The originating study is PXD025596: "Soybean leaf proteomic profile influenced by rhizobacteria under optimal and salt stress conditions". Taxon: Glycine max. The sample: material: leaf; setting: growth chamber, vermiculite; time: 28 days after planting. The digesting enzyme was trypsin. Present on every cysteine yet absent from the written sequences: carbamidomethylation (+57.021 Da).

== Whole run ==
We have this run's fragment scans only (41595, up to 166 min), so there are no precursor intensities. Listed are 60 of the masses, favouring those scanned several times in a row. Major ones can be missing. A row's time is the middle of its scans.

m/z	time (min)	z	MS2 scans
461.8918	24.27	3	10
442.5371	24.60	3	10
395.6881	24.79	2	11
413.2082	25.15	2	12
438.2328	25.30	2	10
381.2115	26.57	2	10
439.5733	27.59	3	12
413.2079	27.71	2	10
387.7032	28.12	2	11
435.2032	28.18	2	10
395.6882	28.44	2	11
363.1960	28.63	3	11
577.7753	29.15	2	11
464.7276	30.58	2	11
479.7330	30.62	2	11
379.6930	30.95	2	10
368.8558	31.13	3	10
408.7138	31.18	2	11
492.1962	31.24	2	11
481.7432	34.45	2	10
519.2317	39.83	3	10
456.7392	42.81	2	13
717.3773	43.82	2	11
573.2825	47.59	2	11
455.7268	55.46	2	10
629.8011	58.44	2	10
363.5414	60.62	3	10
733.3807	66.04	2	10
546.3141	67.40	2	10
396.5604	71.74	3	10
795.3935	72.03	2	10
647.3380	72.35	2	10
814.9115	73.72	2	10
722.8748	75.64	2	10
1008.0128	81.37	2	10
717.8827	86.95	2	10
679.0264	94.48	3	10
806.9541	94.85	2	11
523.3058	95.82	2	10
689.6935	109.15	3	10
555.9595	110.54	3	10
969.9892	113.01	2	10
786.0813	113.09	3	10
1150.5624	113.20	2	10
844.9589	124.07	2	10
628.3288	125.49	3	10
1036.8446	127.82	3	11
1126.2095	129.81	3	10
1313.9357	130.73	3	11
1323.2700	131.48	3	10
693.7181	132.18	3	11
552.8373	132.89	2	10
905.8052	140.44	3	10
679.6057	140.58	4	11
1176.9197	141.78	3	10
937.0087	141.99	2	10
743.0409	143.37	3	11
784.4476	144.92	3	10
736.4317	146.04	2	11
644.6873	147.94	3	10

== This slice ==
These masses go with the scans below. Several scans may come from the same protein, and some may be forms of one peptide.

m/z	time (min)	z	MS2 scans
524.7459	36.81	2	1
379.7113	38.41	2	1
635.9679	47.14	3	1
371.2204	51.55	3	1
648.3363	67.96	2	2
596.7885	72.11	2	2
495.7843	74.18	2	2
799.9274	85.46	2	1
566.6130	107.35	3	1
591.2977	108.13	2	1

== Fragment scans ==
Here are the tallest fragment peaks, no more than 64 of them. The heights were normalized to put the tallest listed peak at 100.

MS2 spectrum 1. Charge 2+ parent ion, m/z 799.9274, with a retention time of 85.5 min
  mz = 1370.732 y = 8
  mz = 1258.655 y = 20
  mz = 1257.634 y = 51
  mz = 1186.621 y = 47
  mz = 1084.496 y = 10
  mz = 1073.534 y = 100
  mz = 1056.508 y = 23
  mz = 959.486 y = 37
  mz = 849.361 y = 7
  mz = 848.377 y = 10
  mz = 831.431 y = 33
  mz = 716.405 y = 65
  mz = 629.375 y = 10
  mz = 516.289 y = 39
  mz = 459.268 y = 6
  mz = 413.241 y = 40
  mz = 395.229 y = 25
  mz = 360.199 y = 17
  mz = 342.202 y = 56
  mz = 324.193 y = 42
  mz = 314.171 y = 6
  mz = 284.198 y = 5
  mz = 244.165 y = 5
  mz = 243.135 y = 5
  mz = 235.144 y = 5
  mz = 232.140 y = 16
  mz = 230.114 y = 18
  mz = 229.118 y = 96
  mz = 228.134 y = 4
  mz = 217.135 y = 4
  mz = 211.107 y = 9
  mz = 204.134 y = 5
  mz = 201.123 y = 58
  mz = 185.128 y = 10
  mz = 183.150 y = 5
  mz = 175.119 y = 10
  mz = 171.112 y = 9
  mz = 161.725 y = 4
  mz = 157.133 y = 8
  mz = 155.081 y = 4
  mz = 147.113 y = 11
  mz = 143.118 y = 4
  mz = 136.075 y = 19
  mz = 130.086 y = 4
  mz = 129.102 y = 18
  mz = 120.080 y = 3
Peaks accounted for: 143.118 (internal-LG-CO); 157.133 (internal-IA-CO); 171.112 (internal-LG); 175.119 (y1+); 185.128 (internal-IA); 201.123 (a2+); 211.107 (b2-H2O+); 228.134 (internal-IN); 229.118 (b2+); 232.140 (y2+); 284.198 (internal-VIA); 324.193 (b3-H2O+); 342.202 (b3+); 360.199 (y3+); 395.229 (b4-H2O+); 413.241 (b4+); 459.268 (y4+); 516.289 (y5+); 629.375 (y6+); 716.405 (y7+); 831.431 (y8+); 959.486 (y9+); 1056.508 (y10-NH3+); 1073.534 (y10+); 1186.621 (y11+); 1370.732 (y13+)
Sequence: EVIAINQDSLGVQGR
P(correct): 99%
Source protein: Alpha-galactosidase (LOC100784072, I1KB92)

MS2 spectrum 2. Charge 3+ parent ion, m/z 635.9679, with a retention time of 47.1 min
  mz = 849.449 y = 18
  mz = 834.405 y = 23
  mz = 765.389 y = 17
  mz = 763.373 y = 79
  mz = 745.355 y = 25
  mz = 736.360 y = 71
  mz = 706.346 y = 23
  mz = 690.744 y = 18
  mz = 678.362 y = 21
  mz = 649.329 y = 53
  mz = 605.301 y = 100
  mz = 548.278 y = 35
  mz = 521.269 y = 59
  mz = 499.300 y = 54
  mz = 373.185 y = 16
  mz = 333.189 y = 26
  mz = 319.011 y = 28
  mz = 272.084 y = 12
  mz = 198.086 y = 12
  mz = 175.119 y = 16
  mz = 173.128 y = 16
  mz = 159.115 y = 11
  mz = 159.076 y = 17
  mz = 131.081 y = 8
Peaks accounted for: 175.119 (y1+); 333.189 (y3+); 521.269 (y5+); 649.329 (y6+); 736.360 (y7+); 849.449 (y8+)
Sequence: ESSSQHQVSSLSQSTSAR
P(correct): 90%
Source protein: D-isomer specific 2-hydroxyacid dehydrogenase NAD-binding domain-containing protein (LOC100819434, I1N3U8)

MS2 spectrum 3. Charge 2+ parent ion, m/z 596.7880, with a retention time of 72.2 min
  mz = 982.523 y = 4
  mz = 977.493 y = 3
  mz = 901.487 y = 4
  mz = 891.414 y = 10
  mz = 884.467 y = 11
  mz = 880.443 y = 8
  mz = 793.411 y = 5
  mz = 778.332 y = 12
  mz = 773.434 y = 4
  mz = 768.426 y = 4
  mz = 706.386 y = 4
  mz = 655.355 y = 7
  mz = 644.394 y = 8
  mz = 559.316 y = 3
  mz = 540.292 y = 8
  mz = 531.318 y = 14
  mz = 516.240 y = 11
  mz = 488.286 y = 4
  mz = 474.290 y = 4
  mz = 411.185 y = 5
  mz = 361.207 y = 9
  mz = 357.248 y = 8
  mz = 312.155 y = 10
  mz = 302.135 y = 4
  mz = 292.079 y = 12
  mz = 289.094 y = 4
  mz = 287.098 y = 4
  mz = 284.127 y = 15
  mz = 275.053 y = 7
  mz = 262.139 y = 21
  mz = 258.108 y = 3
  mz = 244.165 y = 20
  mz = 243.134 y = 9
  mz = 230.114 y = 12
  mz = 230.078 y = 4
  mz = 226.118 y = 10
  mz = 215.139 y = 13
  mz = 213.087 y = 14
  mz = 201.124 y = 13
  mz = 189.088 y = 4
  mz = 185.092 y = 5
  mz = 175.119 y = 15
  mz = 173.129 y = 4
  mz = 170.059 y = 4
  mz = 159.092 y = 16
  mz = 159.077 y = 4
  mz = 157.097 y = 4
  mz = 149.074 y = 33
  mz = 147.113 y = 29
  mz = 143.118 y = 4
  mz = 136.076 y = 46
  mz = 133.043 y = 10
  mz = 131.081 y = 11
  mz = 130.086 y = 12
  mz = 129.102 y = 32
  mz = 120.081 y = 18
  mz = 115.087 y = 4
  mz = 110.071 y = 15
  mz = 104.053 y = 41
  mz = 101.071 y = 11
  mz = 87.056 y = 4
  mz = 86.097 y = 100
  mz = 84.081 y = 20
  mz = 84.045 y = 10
Peaks accounted for: 84.045 (E-H2O immonium); 84.081 (K-NH3 immonium); 86.097 (L/I immonium); 101.071 (Q immonium); 104.053 (M immonium); 129.102 (y1-H2O+); 130.086 (y1-NH3+); 133.043 (C(cam) immonium); 147.113 (y1+); 262.139 (y2+); 292.079 (b2+); 361.207 (y3+); 474.290 (y4+); 531.318 (y5+); 644.394 (y6+); 773.434 (y7+); 884.467 (y8-NH3+); 901.487 (y8+)
Sequence: MCQELGLVDK
P(correct): 99%
Source protein: a variant or close relative of threonine synthase (LOC100788585, Q2Q021)
Likely co-fragmented peptide: DSVIFDEPDR, charge 2, m/z 596.78; its peaks: 175.119 (y1+); 302.135 (b3+); 516.240 (y4+); 778.332 (y6+); 891.414 (y7+)

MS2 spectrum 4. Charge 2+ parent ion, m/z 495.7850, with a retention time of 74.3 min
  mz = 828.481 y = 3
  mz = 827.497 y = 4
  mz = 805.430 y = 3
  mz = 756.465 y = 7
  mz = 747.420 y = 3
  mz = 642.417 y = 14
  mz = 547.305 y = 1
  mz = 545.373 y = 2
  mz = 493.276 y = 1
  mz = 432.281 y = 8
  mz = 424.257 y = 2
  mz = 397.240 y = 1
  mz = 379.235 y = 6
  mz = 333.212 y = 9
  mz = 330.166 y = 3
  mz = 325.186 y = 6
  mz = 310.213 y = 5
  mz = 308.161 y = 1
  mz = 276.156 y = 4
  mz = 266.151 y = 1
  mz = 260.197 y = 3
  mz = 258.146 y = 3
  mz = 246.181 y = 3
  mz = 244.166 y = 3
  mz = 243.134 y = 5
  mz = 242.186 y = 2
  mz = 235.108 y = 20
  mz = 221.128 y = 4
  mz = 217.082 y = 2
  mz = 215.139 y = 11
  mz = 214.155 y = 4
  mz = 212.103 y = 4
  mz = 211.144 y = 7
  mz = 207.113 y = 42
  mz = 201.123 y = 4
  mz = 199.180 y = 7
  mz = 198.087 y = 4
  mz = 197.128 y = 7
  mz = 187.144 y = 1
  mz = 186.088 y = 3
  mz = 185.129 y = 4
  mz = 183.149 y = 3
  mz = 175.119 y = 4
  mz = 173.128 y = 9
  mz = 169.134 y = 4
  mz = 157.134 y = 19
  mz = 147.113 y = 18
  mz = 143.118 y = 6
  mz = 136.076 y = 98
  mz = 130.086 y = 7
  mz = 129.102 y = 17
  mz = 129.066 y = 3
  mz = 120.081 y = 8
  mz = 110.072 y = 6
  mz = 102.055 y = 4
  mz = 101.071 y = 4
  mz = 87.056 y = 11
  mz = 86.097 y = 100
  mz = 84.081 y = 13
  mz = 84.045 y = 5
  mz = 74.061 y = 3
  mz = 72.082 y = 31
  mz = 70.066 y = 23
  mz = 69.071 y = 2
Peaks accounted for: 70.066 (P immonium); 72.082 (V immonium); 84.081 (K-NH3 immonium); 86.097 (L/I immonium); 87.056 (N immonium); 129.102 (y1-H2O+); 130.086 (y1-NH3+); 136.076 (Y immonium); 147.113 (y1+); 183.149 (internal-PL-CO); 186.088 (internal-AN); 207.113 (a2+); 211.144 (internal-PL); 212.103 (internal-NP); 235.108 (b2+); 246.181 (y2+); 310.213 (internal-PLV); 325.186 (internal-NPL); 333.212 (y3+); 424.257 (internal-NPLV); 432.281 (y4+); 642.417 (y6+); 756.465 (y7+); 827.497 (y8+)
Sequence: YANPLVSVK
P(correct): 99%
Source protein: threonine synthase (LOC100788585, Q2Q021)

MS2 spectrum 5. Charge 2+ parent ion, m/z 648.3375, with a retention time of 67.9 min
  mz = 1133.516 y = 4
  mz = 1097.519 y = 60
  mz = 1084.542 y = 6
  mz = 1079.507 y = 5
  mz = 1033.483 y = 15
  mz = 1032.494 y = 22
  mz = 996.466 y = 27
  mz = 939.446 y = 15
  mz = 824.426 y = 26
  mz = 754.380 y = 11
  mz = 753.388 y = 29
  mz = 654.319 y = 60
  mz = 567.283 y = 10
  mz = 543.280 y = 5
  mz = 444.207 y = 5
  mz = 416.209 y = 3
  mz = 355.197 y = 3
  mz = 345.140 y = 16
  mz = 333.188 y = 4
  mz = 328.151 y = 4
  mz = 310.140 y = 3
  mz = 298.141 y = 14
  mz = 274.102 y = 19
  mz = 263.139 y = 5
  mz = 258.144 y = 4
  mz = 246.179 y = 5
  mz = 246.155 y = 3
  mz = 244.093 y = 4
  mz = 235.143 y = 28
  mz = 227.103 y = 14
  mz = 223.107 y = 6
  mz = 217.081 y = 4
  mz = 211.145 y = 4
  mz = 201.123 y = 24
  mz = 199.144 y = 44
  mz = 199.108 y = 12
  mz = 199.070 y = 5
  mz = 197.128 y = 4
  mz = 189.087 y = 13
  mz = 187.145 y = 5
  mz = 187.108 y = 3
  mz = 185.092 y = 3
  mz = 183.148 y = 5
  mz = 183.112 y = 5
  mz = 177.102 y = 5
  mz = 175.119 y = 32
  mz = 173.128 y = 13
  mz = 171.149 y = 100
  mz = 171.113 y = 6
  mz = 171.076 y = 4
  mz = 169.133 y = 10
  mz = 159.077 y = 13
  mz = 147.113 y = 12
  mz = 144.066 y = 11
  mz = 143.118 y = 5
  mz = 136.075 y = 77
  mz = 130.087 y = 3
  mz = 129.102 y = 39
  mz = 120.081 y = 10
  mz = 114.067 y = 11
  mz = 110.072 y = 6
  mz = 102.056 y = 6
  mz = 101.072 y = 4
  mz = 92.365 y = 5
Peaks accounted for: 120.081 (F immonium); 143.118 (internal-AV-CO); 159.077 (internal-TG); 171.113 (internal-AV); 171.149 (a2+); 173.128 (internal-VT-CO); 175.119 (y1+); 183.112 (internal-VT-H2O); 187.108 (internal-VS); 199.144 (b2+); 201.123 (internal-VT); 244.093 (internal-GDA); 246.155 (y2+); 258.144 (internal-VTG); 274.102 (internal-TGD); 333.188 (y3+); 345.140 (internal-TGDA); 543.280 (b6+); 567.283 (y5+); 654.319 (y6+); 753.388 (y7+); 824.426 (y8+); 939.446 (y9+); 996.466 (y10+); 1032.494 (b11-H2O+); 1079.507 (y11-H2O+); 1097.519 (y11+)
Sequence: VVTGDAVSSFSAR
P(correct): 90%
Source protein: Alpha-galactosidase (LOC100784072, I1KB92)

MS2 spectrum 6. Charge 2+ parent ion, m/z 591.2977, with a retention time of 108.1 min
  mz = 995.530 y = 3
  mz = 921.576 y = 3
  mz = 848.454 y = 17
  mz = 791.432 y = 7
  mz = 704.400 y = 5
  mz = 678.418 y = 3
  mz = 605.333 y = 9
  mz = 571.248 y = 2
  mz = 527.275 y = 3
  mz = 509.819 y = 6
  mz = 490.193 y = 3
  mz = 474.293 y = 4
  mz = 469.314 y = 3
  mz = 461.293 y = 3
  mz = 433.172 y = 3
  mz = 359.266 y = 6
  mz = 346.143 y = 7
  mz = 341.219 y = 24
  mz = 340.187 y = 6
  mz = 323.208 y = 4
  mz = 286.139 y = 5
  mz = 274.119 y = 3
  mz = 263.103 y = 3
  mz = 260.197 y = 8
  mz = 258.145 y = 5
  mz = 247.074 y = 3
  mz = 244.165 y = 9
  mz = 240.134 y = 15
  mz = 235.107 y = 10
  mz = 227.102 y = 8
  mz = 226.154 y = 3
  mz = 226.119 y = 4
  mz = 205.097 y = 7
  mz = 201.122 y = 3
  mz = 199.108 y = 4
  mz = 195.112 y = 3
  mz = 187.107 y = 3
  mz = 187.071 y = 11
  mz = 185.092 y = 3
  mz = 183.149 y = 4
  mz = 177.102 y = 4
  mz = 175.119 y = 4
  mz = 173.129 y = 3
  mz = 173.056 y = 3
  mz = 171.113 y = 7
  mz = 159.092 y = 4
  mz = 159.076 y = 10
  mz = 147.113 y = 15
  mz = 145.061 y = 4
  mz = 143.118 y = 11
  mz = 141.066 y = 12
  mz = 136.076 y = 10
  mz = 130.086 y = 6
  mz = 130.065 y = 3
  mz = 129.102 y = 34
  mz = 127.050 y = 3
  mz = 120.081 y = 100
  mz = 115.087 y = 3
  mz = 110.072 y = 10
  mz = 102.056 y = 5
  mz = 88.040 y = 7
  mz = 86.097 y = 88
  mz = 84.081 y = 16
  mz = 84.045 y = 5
Peaks accounted for: 84.081 (K-NH3 immonium); 86.097 (L/I immonium); 88.040 (D immonium); 120.081 (F immonium); 127.050 (internal-GS-H2O); 129.102 (y1-H2O+); 130.086 (y1-NH3+); 145.061 (internal-GS); 147.113 (y1+); 159.076 (a2+); 177.102 (internal-FG-CO); 187.071 (b2+); 187.107 (internal-SV); 205.097 (internal-FG); 235.107 (internal-DF-CO); 247.074 (internal-MD); 260.197 (y2+); 263.103 (internal-DF); 346.143 (internal-VMD); 359.266 (y3+); 433.172 (internal-SVMD); 474.293 (y4+); 605.333 (y5+); 704.400 (y6+); 791.432 (y7+); 848.454 (y8+); 995.530 (y9+)
Sequence: ADFGSVMDVLK
P(correct): 99%
Source protein: threonine synthase (LOC100788585, Q2Q021)

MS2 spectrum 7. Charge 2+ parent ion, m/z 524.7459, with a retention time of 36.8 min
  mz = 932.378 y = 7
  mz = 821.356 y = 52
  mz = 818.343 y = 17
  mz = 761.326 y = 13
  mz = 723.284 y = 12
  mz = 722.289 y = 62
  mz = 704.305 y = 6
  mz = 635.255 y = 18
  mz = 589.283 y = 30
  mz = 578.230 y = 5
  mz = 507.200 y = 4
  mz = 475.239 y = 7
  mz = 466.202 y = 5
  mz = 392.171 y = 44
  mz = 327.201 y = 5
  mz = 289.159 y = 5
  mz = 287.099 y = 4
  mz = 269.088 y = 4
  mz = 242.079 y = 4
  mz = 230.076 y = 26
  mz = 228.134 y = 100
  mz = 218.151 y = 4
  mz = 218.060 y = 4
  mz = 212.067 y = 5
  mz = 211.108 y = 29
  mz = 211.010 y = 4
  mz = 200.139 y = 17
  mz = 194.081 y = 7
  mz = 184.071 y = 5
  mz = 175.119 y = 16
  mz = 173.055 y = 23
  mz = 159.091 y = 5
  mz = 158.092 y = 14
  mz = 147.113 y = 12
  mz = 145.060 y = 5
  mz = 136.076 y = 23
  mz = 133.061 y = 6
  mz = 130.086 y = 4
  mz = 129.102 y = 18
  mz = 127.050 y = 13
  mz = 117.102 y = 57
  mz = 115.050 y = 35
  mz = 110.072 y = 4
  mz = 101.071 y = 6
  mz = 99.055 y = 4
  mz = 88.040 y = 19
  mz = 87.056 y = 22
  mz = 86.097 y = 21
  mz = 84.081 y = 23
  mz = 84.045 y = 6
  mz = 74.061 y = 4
Peaks accounted for: 84.045 (Q-NH3 immonium); 88.040 (D immonium); 101.071 (Q immonium); 127.050 (internal-SG-H2O); 145.060 (internal-SG); 158.092 (y1-NH3+); 173.055 (internal-DG); 175.119 (y1+); 200.139 (a2+); 211.108 (b2-NH3+); 218.060 (internal-GC); 228.134 (b2+); 327.201 (b3+); 392.171 (y3+); 466.202 (y9-H2O++); 507.200 (y4+); 578.230 (y5+); 635.255 (y6+); 722.289 (y7+); 821.356 (y8+)
Sequence: VQVSGADGCR
P(correct): 99%
Source protein: Alpha-galactosidase (LOC100784072, I1KB92)
Likely co-fragmented peptide: GGDGGDGGWRN, charge 2, m/z 524.22; its peaks: 115.050 (b2+); 133.061 (y1+); 230.076 (b3+); 287.099 (b4+); 289.159 (y2+); 475.239 (y3+); 589.283 (y5+); 761.326 (y7+)

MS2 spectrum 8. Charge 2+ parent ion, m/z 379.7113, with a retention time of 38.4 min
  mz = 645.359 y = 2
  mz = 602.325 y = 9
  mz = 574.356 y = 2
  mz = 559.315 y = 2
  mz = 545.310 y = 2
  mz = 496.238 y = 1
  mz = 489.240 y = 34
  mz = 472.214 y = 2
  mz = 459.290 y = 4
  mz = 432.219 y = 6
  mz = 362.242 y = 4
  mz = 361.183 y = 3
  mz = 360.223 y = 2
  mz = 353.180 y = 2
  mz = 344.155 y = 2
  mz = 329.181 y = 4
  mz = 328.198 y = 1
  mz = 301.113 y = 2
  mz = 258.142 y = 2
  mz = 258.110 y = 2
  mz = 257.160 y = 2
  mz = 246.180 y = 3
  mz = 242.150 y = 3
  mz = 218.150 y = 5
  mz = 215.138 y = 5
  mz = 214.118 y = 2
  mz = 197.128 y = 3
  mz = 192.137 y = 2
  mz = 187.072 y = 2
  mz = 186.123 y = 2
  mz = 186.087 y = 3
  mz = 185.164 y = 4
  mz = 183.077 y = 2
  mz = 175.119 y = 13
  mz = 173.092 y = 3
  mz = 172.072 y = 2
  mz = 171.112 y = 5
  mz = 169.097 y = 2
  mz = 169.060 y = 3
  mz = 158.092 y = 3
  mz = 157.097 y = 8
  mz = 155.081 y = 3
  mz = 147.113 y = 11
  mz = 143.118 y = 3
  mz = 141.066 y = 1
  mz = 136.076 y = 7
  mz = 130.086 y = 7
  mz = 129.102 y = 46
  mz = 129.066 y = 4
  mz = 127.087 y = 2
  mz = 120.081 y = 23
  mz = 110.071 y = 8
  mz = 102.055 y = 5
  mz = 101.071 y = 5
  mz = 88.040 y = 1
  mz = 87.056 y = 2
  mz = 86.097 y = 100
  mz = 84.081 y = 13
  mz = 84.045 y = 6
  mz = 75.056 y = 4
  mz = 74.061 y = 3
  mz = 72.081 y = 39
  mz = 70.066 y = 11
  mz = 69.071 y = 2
Peaks accounted for: 72.081 (V immonium); 84.045 (E-H2O immonium); 86.097 (L/I immonium); 101.071 (internal-GA-CO); 102.055 (E immonium); 129.066 (internal-GA); 129.102 (a2+); 143.118 (internal-IG-CO); 157.097 (b2+); 158.092 (y1-NH3+); 169.060 (internal-GE-H2O); 171.112 (internal-IG); 175.119 (y1+); 186.087 (internal-GAG); 187.072 (internal-GE); 242.150 (internal-IGA); 258.110 (internal-AGE); 344.155 (y3-NH3+); 361.183 (y3+); 432.219 (y4+); 472.214 (y5-NH3+); 489.240 (y5+); 602.325 (y6+)
Sequence: GVIGAGER
P(correct): 99%
Source protein: threonine synthase (LOC100788585, Q2Q021)

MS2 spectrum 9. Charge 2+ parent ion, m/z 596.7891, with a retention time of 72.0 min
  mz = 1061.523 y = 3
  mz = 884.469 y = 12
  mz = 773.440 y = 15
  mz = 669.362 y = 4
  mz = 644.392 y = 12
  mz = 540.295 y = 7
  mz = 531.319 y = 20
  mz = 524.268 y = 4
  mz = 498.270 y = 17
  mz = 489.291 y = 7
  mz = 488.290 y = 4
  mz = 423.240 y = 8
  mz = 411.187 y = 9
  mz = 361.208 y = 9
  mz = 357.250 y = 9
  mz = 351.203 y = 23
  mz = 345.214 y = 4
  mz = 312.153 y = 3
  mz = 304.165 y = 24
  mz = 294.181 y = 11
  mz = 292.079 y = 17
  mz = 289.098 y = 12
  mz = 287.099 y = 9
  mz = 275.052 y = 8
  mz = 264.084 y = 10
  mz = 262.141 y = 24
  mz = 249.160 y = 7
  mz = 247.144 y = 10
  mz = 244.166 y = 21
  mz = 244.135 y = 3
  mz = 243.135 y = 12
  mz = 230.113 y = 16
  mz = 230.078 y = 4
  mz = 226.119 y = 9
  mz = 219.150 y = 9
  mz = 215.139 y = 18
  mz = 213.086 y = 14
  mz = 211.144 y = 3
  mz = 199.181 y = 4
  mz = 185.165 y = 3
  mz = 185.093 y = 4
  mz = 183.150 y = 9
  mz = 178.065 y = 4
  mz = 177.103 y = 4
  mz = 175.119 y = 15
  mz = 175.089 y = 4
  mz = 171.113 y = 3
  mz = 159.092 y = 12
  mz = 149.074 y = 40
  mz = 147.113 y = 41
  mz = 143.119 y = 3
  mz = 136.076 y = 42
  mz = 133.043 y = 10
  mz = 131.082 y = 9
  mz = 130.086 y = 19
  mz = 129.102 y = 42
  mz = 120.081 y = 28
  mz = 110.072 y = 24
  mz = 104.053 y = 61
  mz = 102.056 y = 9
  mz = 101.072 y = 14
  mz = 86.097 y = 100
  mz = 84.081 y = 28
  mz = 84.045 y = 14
The same precursor as scan 3 and at about the same time. The peaks in common include scan 3's b2+, y1+, y2+, y3+, y5+, y6+ and y7+.
Peaks accounted for: 84.045 (E-H2O immonium); 84.081 (K-NH3 immonium); 86.097 (L/I immonium); 101.072 (Q immonium); 102.056 (E immonium); 104.053 (M immonium); 129.102 (y1-H2O+); 130.086 (y1-NH3+); 133.043 (C(cam) immonium); 147.113 (y1+); 262.141 (y2+); 264.084 (a2+); 292.079 (b2+); 361.208 (y3+); 531.319 (y5+); 644.392 (y6+); 773.440 (y7+); 884.469 (y8-NH3+); 1061.523 (y9+)
Sequence: MCQELGLVDK
P(correct): 99%
Source protein: a variant or close relative of threonine synthase (LOC100788585, Q2Q021)

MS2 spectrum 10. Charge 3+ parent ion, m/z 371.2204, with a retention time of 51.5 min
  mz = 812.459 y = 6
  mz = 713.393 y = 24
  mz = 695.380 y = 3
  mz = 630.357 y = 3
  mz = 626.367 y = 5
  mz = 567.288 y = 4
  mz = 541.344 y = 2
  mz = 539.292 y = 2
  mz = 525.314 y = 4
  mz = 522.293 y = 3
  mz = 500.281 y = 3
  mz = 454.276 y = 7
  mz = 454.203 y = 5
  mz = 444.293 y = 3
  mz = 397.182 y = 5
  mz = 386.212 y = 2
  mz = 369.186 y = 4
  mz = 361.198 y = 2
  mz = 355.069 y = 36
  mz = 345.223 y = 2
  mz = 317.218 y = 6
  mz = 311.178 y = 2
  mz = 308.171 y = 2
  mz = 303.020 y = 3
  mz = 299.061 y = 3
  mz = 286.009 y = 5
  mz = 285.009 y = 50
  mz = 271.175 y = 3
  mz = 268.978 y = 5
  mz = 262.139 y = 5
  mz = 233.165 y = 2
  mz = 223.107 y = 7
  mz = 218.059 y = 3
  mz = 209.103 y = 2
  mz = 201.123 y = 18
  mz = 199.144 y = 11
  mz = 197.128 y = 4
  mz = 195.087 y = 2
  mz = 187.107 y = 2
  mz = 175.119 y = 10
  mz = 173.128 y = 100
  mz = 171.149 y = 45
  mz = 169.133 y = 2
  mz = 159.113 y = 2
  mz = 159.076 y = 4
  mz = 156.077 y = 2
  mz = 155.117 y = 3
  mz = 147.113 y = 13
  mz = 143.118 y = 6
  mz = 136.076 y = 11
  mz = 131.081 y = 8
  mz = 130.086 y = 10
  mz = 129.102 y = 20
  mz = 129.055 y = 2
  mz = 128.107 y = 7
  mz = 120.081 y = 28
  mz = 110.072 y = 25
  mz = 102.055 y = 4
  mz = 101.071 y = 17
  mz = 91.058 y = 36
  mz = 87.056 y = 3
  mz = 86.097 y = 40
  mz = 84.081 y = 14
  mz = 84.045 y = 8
Peaks accounted for: 84.081 (K-NH3 immonium); 86.097 (L/I immonium); 110.072 (H immonium); 129.102 (y1-H2O+); 130.086 (y1-NH3+); 147.113 (y1+); 159.113 (y3++); 173.128 (a2+); 201.123 (b2+); 308.171 (internal-HGL); 317.218 (y3+); 397.182 (internal-STAH); 454.276 (y4+); 525.314 (y5+); 626.367 (y6+); 695.380 (y7-H2O+); 713.393 (y7+); 812.459 (y8+)
Sequence: TVVVSTAHGLK
P(correct): 99%
Source protein: a variant or close relative of threonine synthase (LOC100788585, Q2Q021)

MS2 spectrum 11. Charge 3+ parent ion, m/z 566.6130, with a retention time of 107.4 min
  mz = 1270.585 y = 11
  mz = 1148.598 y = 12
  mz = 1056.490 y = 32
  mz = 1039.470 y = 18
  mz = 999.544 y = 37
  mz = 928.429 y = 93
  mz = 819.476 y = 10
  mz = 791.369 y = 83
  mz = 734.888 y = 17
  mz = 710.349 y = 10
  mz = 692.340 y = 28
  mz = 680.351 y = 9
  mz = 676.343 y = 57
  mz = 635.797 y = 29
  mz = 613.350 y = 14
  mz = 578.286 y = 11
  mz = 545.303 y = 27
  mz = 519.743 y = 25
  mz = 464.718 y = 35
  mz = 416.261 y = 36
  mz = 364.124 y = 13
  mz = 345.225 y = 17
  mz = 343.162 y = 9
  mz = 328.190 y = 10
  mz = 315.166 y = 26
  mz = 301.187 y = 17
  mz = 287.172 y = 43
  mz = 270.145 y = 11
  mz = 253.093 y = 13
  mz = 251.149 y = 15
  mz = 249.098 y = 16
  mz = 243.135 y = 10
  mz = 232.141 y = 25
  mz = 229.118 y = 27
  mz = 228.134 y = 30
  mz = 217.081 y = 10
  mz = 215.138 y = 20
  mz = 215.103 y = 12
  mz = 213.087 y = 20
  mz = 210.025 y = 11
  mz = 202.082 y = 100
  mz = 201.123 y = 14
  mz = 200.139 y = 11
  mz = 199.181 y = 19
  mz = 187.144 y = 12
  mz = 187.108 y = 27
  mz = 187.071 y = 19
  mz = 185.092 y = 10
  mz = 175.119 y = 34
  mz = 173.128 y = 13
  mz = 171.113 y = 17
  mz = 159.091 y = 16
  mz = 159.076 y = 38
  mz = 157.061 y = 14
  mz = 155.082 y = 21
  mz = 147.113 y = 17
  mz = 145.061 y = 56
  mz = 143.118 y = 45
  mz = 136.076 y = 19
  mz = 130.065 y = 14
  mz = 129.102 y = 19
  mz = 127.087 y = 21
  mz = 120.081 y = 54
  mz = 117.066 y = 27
Peaks accounted for: 117.066 (a2+); 143.118 (internal-GL-CO); 145.061 (b2+); 171.113 (internal-GL); 175.119 (y1+); 187.108 (internal-DV-CO); 200.139 (internal-VQ-CO); 201.123 (internal-LD-CO); 202.082 (b3+); 215.103 (internal-DV); 228.134 (internal-VQ); 229.118 (internal-LD); 232.141 (y2+); 253.093 (internal-HD); 287.172 (a4+); 315.166 (b4+); 343.162 (internal-DVQ); 345.225 (y3+); 416.261 (y4+); 464.718 (y8++); 519.743 (y9-H2O++); 545.303 (y5+); 578.286 (y10++); 635.797 (y11++); 676.343 (y6+); 692.340 (y12++); 791.369 (y7+); 928.429 (y8+); 1039.470 (y9-NH3+); 1056.490 (y9+); 1270.585 (y11+)
Sequence: SGGLLDVQHDMEALGR
P(correct): 99%
Source protein: threonine synthase (LOC100788585, Q2Q021)

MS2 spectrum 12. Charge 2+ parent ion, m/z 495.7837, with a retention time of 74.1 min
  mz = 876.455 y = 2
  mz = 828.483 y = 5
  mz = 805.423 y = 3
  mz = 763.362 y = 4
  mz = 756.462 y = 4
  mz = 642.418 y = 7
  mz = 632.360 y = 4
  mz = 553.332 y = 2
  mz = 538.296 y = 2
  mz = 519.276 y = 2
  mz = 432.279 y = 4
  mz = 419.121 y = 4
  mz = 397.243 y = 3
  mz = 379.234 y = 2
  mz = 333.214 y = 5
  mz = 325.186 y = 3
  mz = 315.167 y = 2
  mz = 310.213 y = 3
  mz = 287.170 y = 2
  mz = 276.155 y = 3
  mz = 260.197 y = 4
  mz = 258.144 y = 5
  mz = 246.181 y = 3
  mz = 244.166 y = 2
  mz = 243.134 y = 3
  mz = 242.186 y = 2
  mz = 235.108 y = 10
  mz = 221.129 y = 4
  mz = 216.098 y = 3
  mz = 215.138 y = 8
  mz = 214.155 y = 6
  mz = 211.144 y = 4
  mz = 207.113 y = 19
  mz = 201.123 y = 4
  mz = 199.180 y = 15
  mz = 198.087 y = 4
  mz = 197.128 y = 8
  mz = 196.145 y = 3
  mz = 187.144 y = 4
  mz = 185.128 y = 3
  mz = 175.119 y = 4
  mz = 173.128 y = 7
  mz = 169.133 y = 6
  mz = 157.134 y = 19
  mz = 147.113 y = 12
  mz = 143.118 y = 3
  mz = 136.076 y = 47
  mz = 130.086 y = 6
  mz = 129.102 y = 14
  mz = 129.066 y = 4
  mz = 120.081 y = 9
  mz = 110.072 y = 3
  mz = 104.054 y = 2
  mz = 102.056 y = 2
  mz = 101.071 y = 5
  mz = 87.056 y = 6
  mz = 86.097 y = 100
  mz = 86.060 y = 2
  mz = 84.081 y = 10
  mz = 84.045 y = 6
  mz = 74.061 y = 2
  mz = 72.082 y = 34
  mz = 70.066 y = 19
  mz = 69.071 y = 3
Same precursor as scan 4 and at about the same time. Shared peaks include scan 4's b2+, y1+, y2+, y3+, y4+, y6+ and y7+.
Peaks accounted for: 70.066 (P immonium); 72.082 (V immonium); 84.081 (K-NH3 immonium); 86.097 (L/I immonium); 87.056 (N immonium); 129.102 (y1-H2O+); 130.086 (y1-NH3+); 136.076 (Y immonium); 147.113 (y1+); 207.113 (a2+); 211.144 (internal-PL); 235.108 (b2+); 246.181 (y2+); 310.213 (internal-PLV); 325.186 (internal-NPL); 333.214 (y3+); 397.243 (internal-PLVS); 432.279 (y4+); 642.418 (y6+); 756.462 (y7+)
Sequence: YANPLVSVK
P(correct): 99%
Source protein: threonine synthase (LOC100788585, Q2Q021)

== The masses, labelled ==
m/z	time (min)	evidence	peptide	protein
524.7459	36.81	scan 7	VQVSGADGCR	Alpha-galactosidase (I1KB92)
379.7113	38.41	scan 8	GVIGAGER	threonine synthase (Q2Q021)
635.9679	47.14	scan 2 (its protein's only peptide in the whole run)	ESSSQHQVSSLSQSTSAR	D-isomer specific 2-hydroxyacid dehydrogenase NAD-binding domain-containing protein (I1N3U8) (rests on one peptide)
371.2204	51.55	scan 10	TVVVSTAHGLK	a variant or close relative of threonine synthase (Q2Q021)
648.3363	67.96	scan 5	VVTGDAVSSFSAR	Alpha-galactosidase (I1KB92)
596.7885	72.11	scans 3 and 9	MCQELGLVDK	a variant or close relative of threonine synthase (Q2Q021)
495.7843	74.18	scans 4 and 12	YANPLVSVK	threonine synthase (Q2Q021)
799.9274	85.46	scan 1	EVIAINQDSLGVQGR	Alpha-galactosidase (I1KB92)
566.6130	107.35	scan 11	SGGLLDVQHDMEALGR	threonine synthase (Q2Q021)
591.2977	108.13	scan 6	ADFGSVMDVLK	threonine synthase (Q2Q021)

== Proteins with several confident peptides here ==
- Scans 1, 5 and 7: 3 peptides of Alpha-galactosidase (LOC100784072, I1KB92). These scans cover residues 322-336, 338-347 and 398-410 of its 431 residues.
- Scans 3, 4, 6, 8, 9, 10, 11 and 12: 6 peptides of threonine synthase (LOC100788585, Q2Q021) or of its close relatives.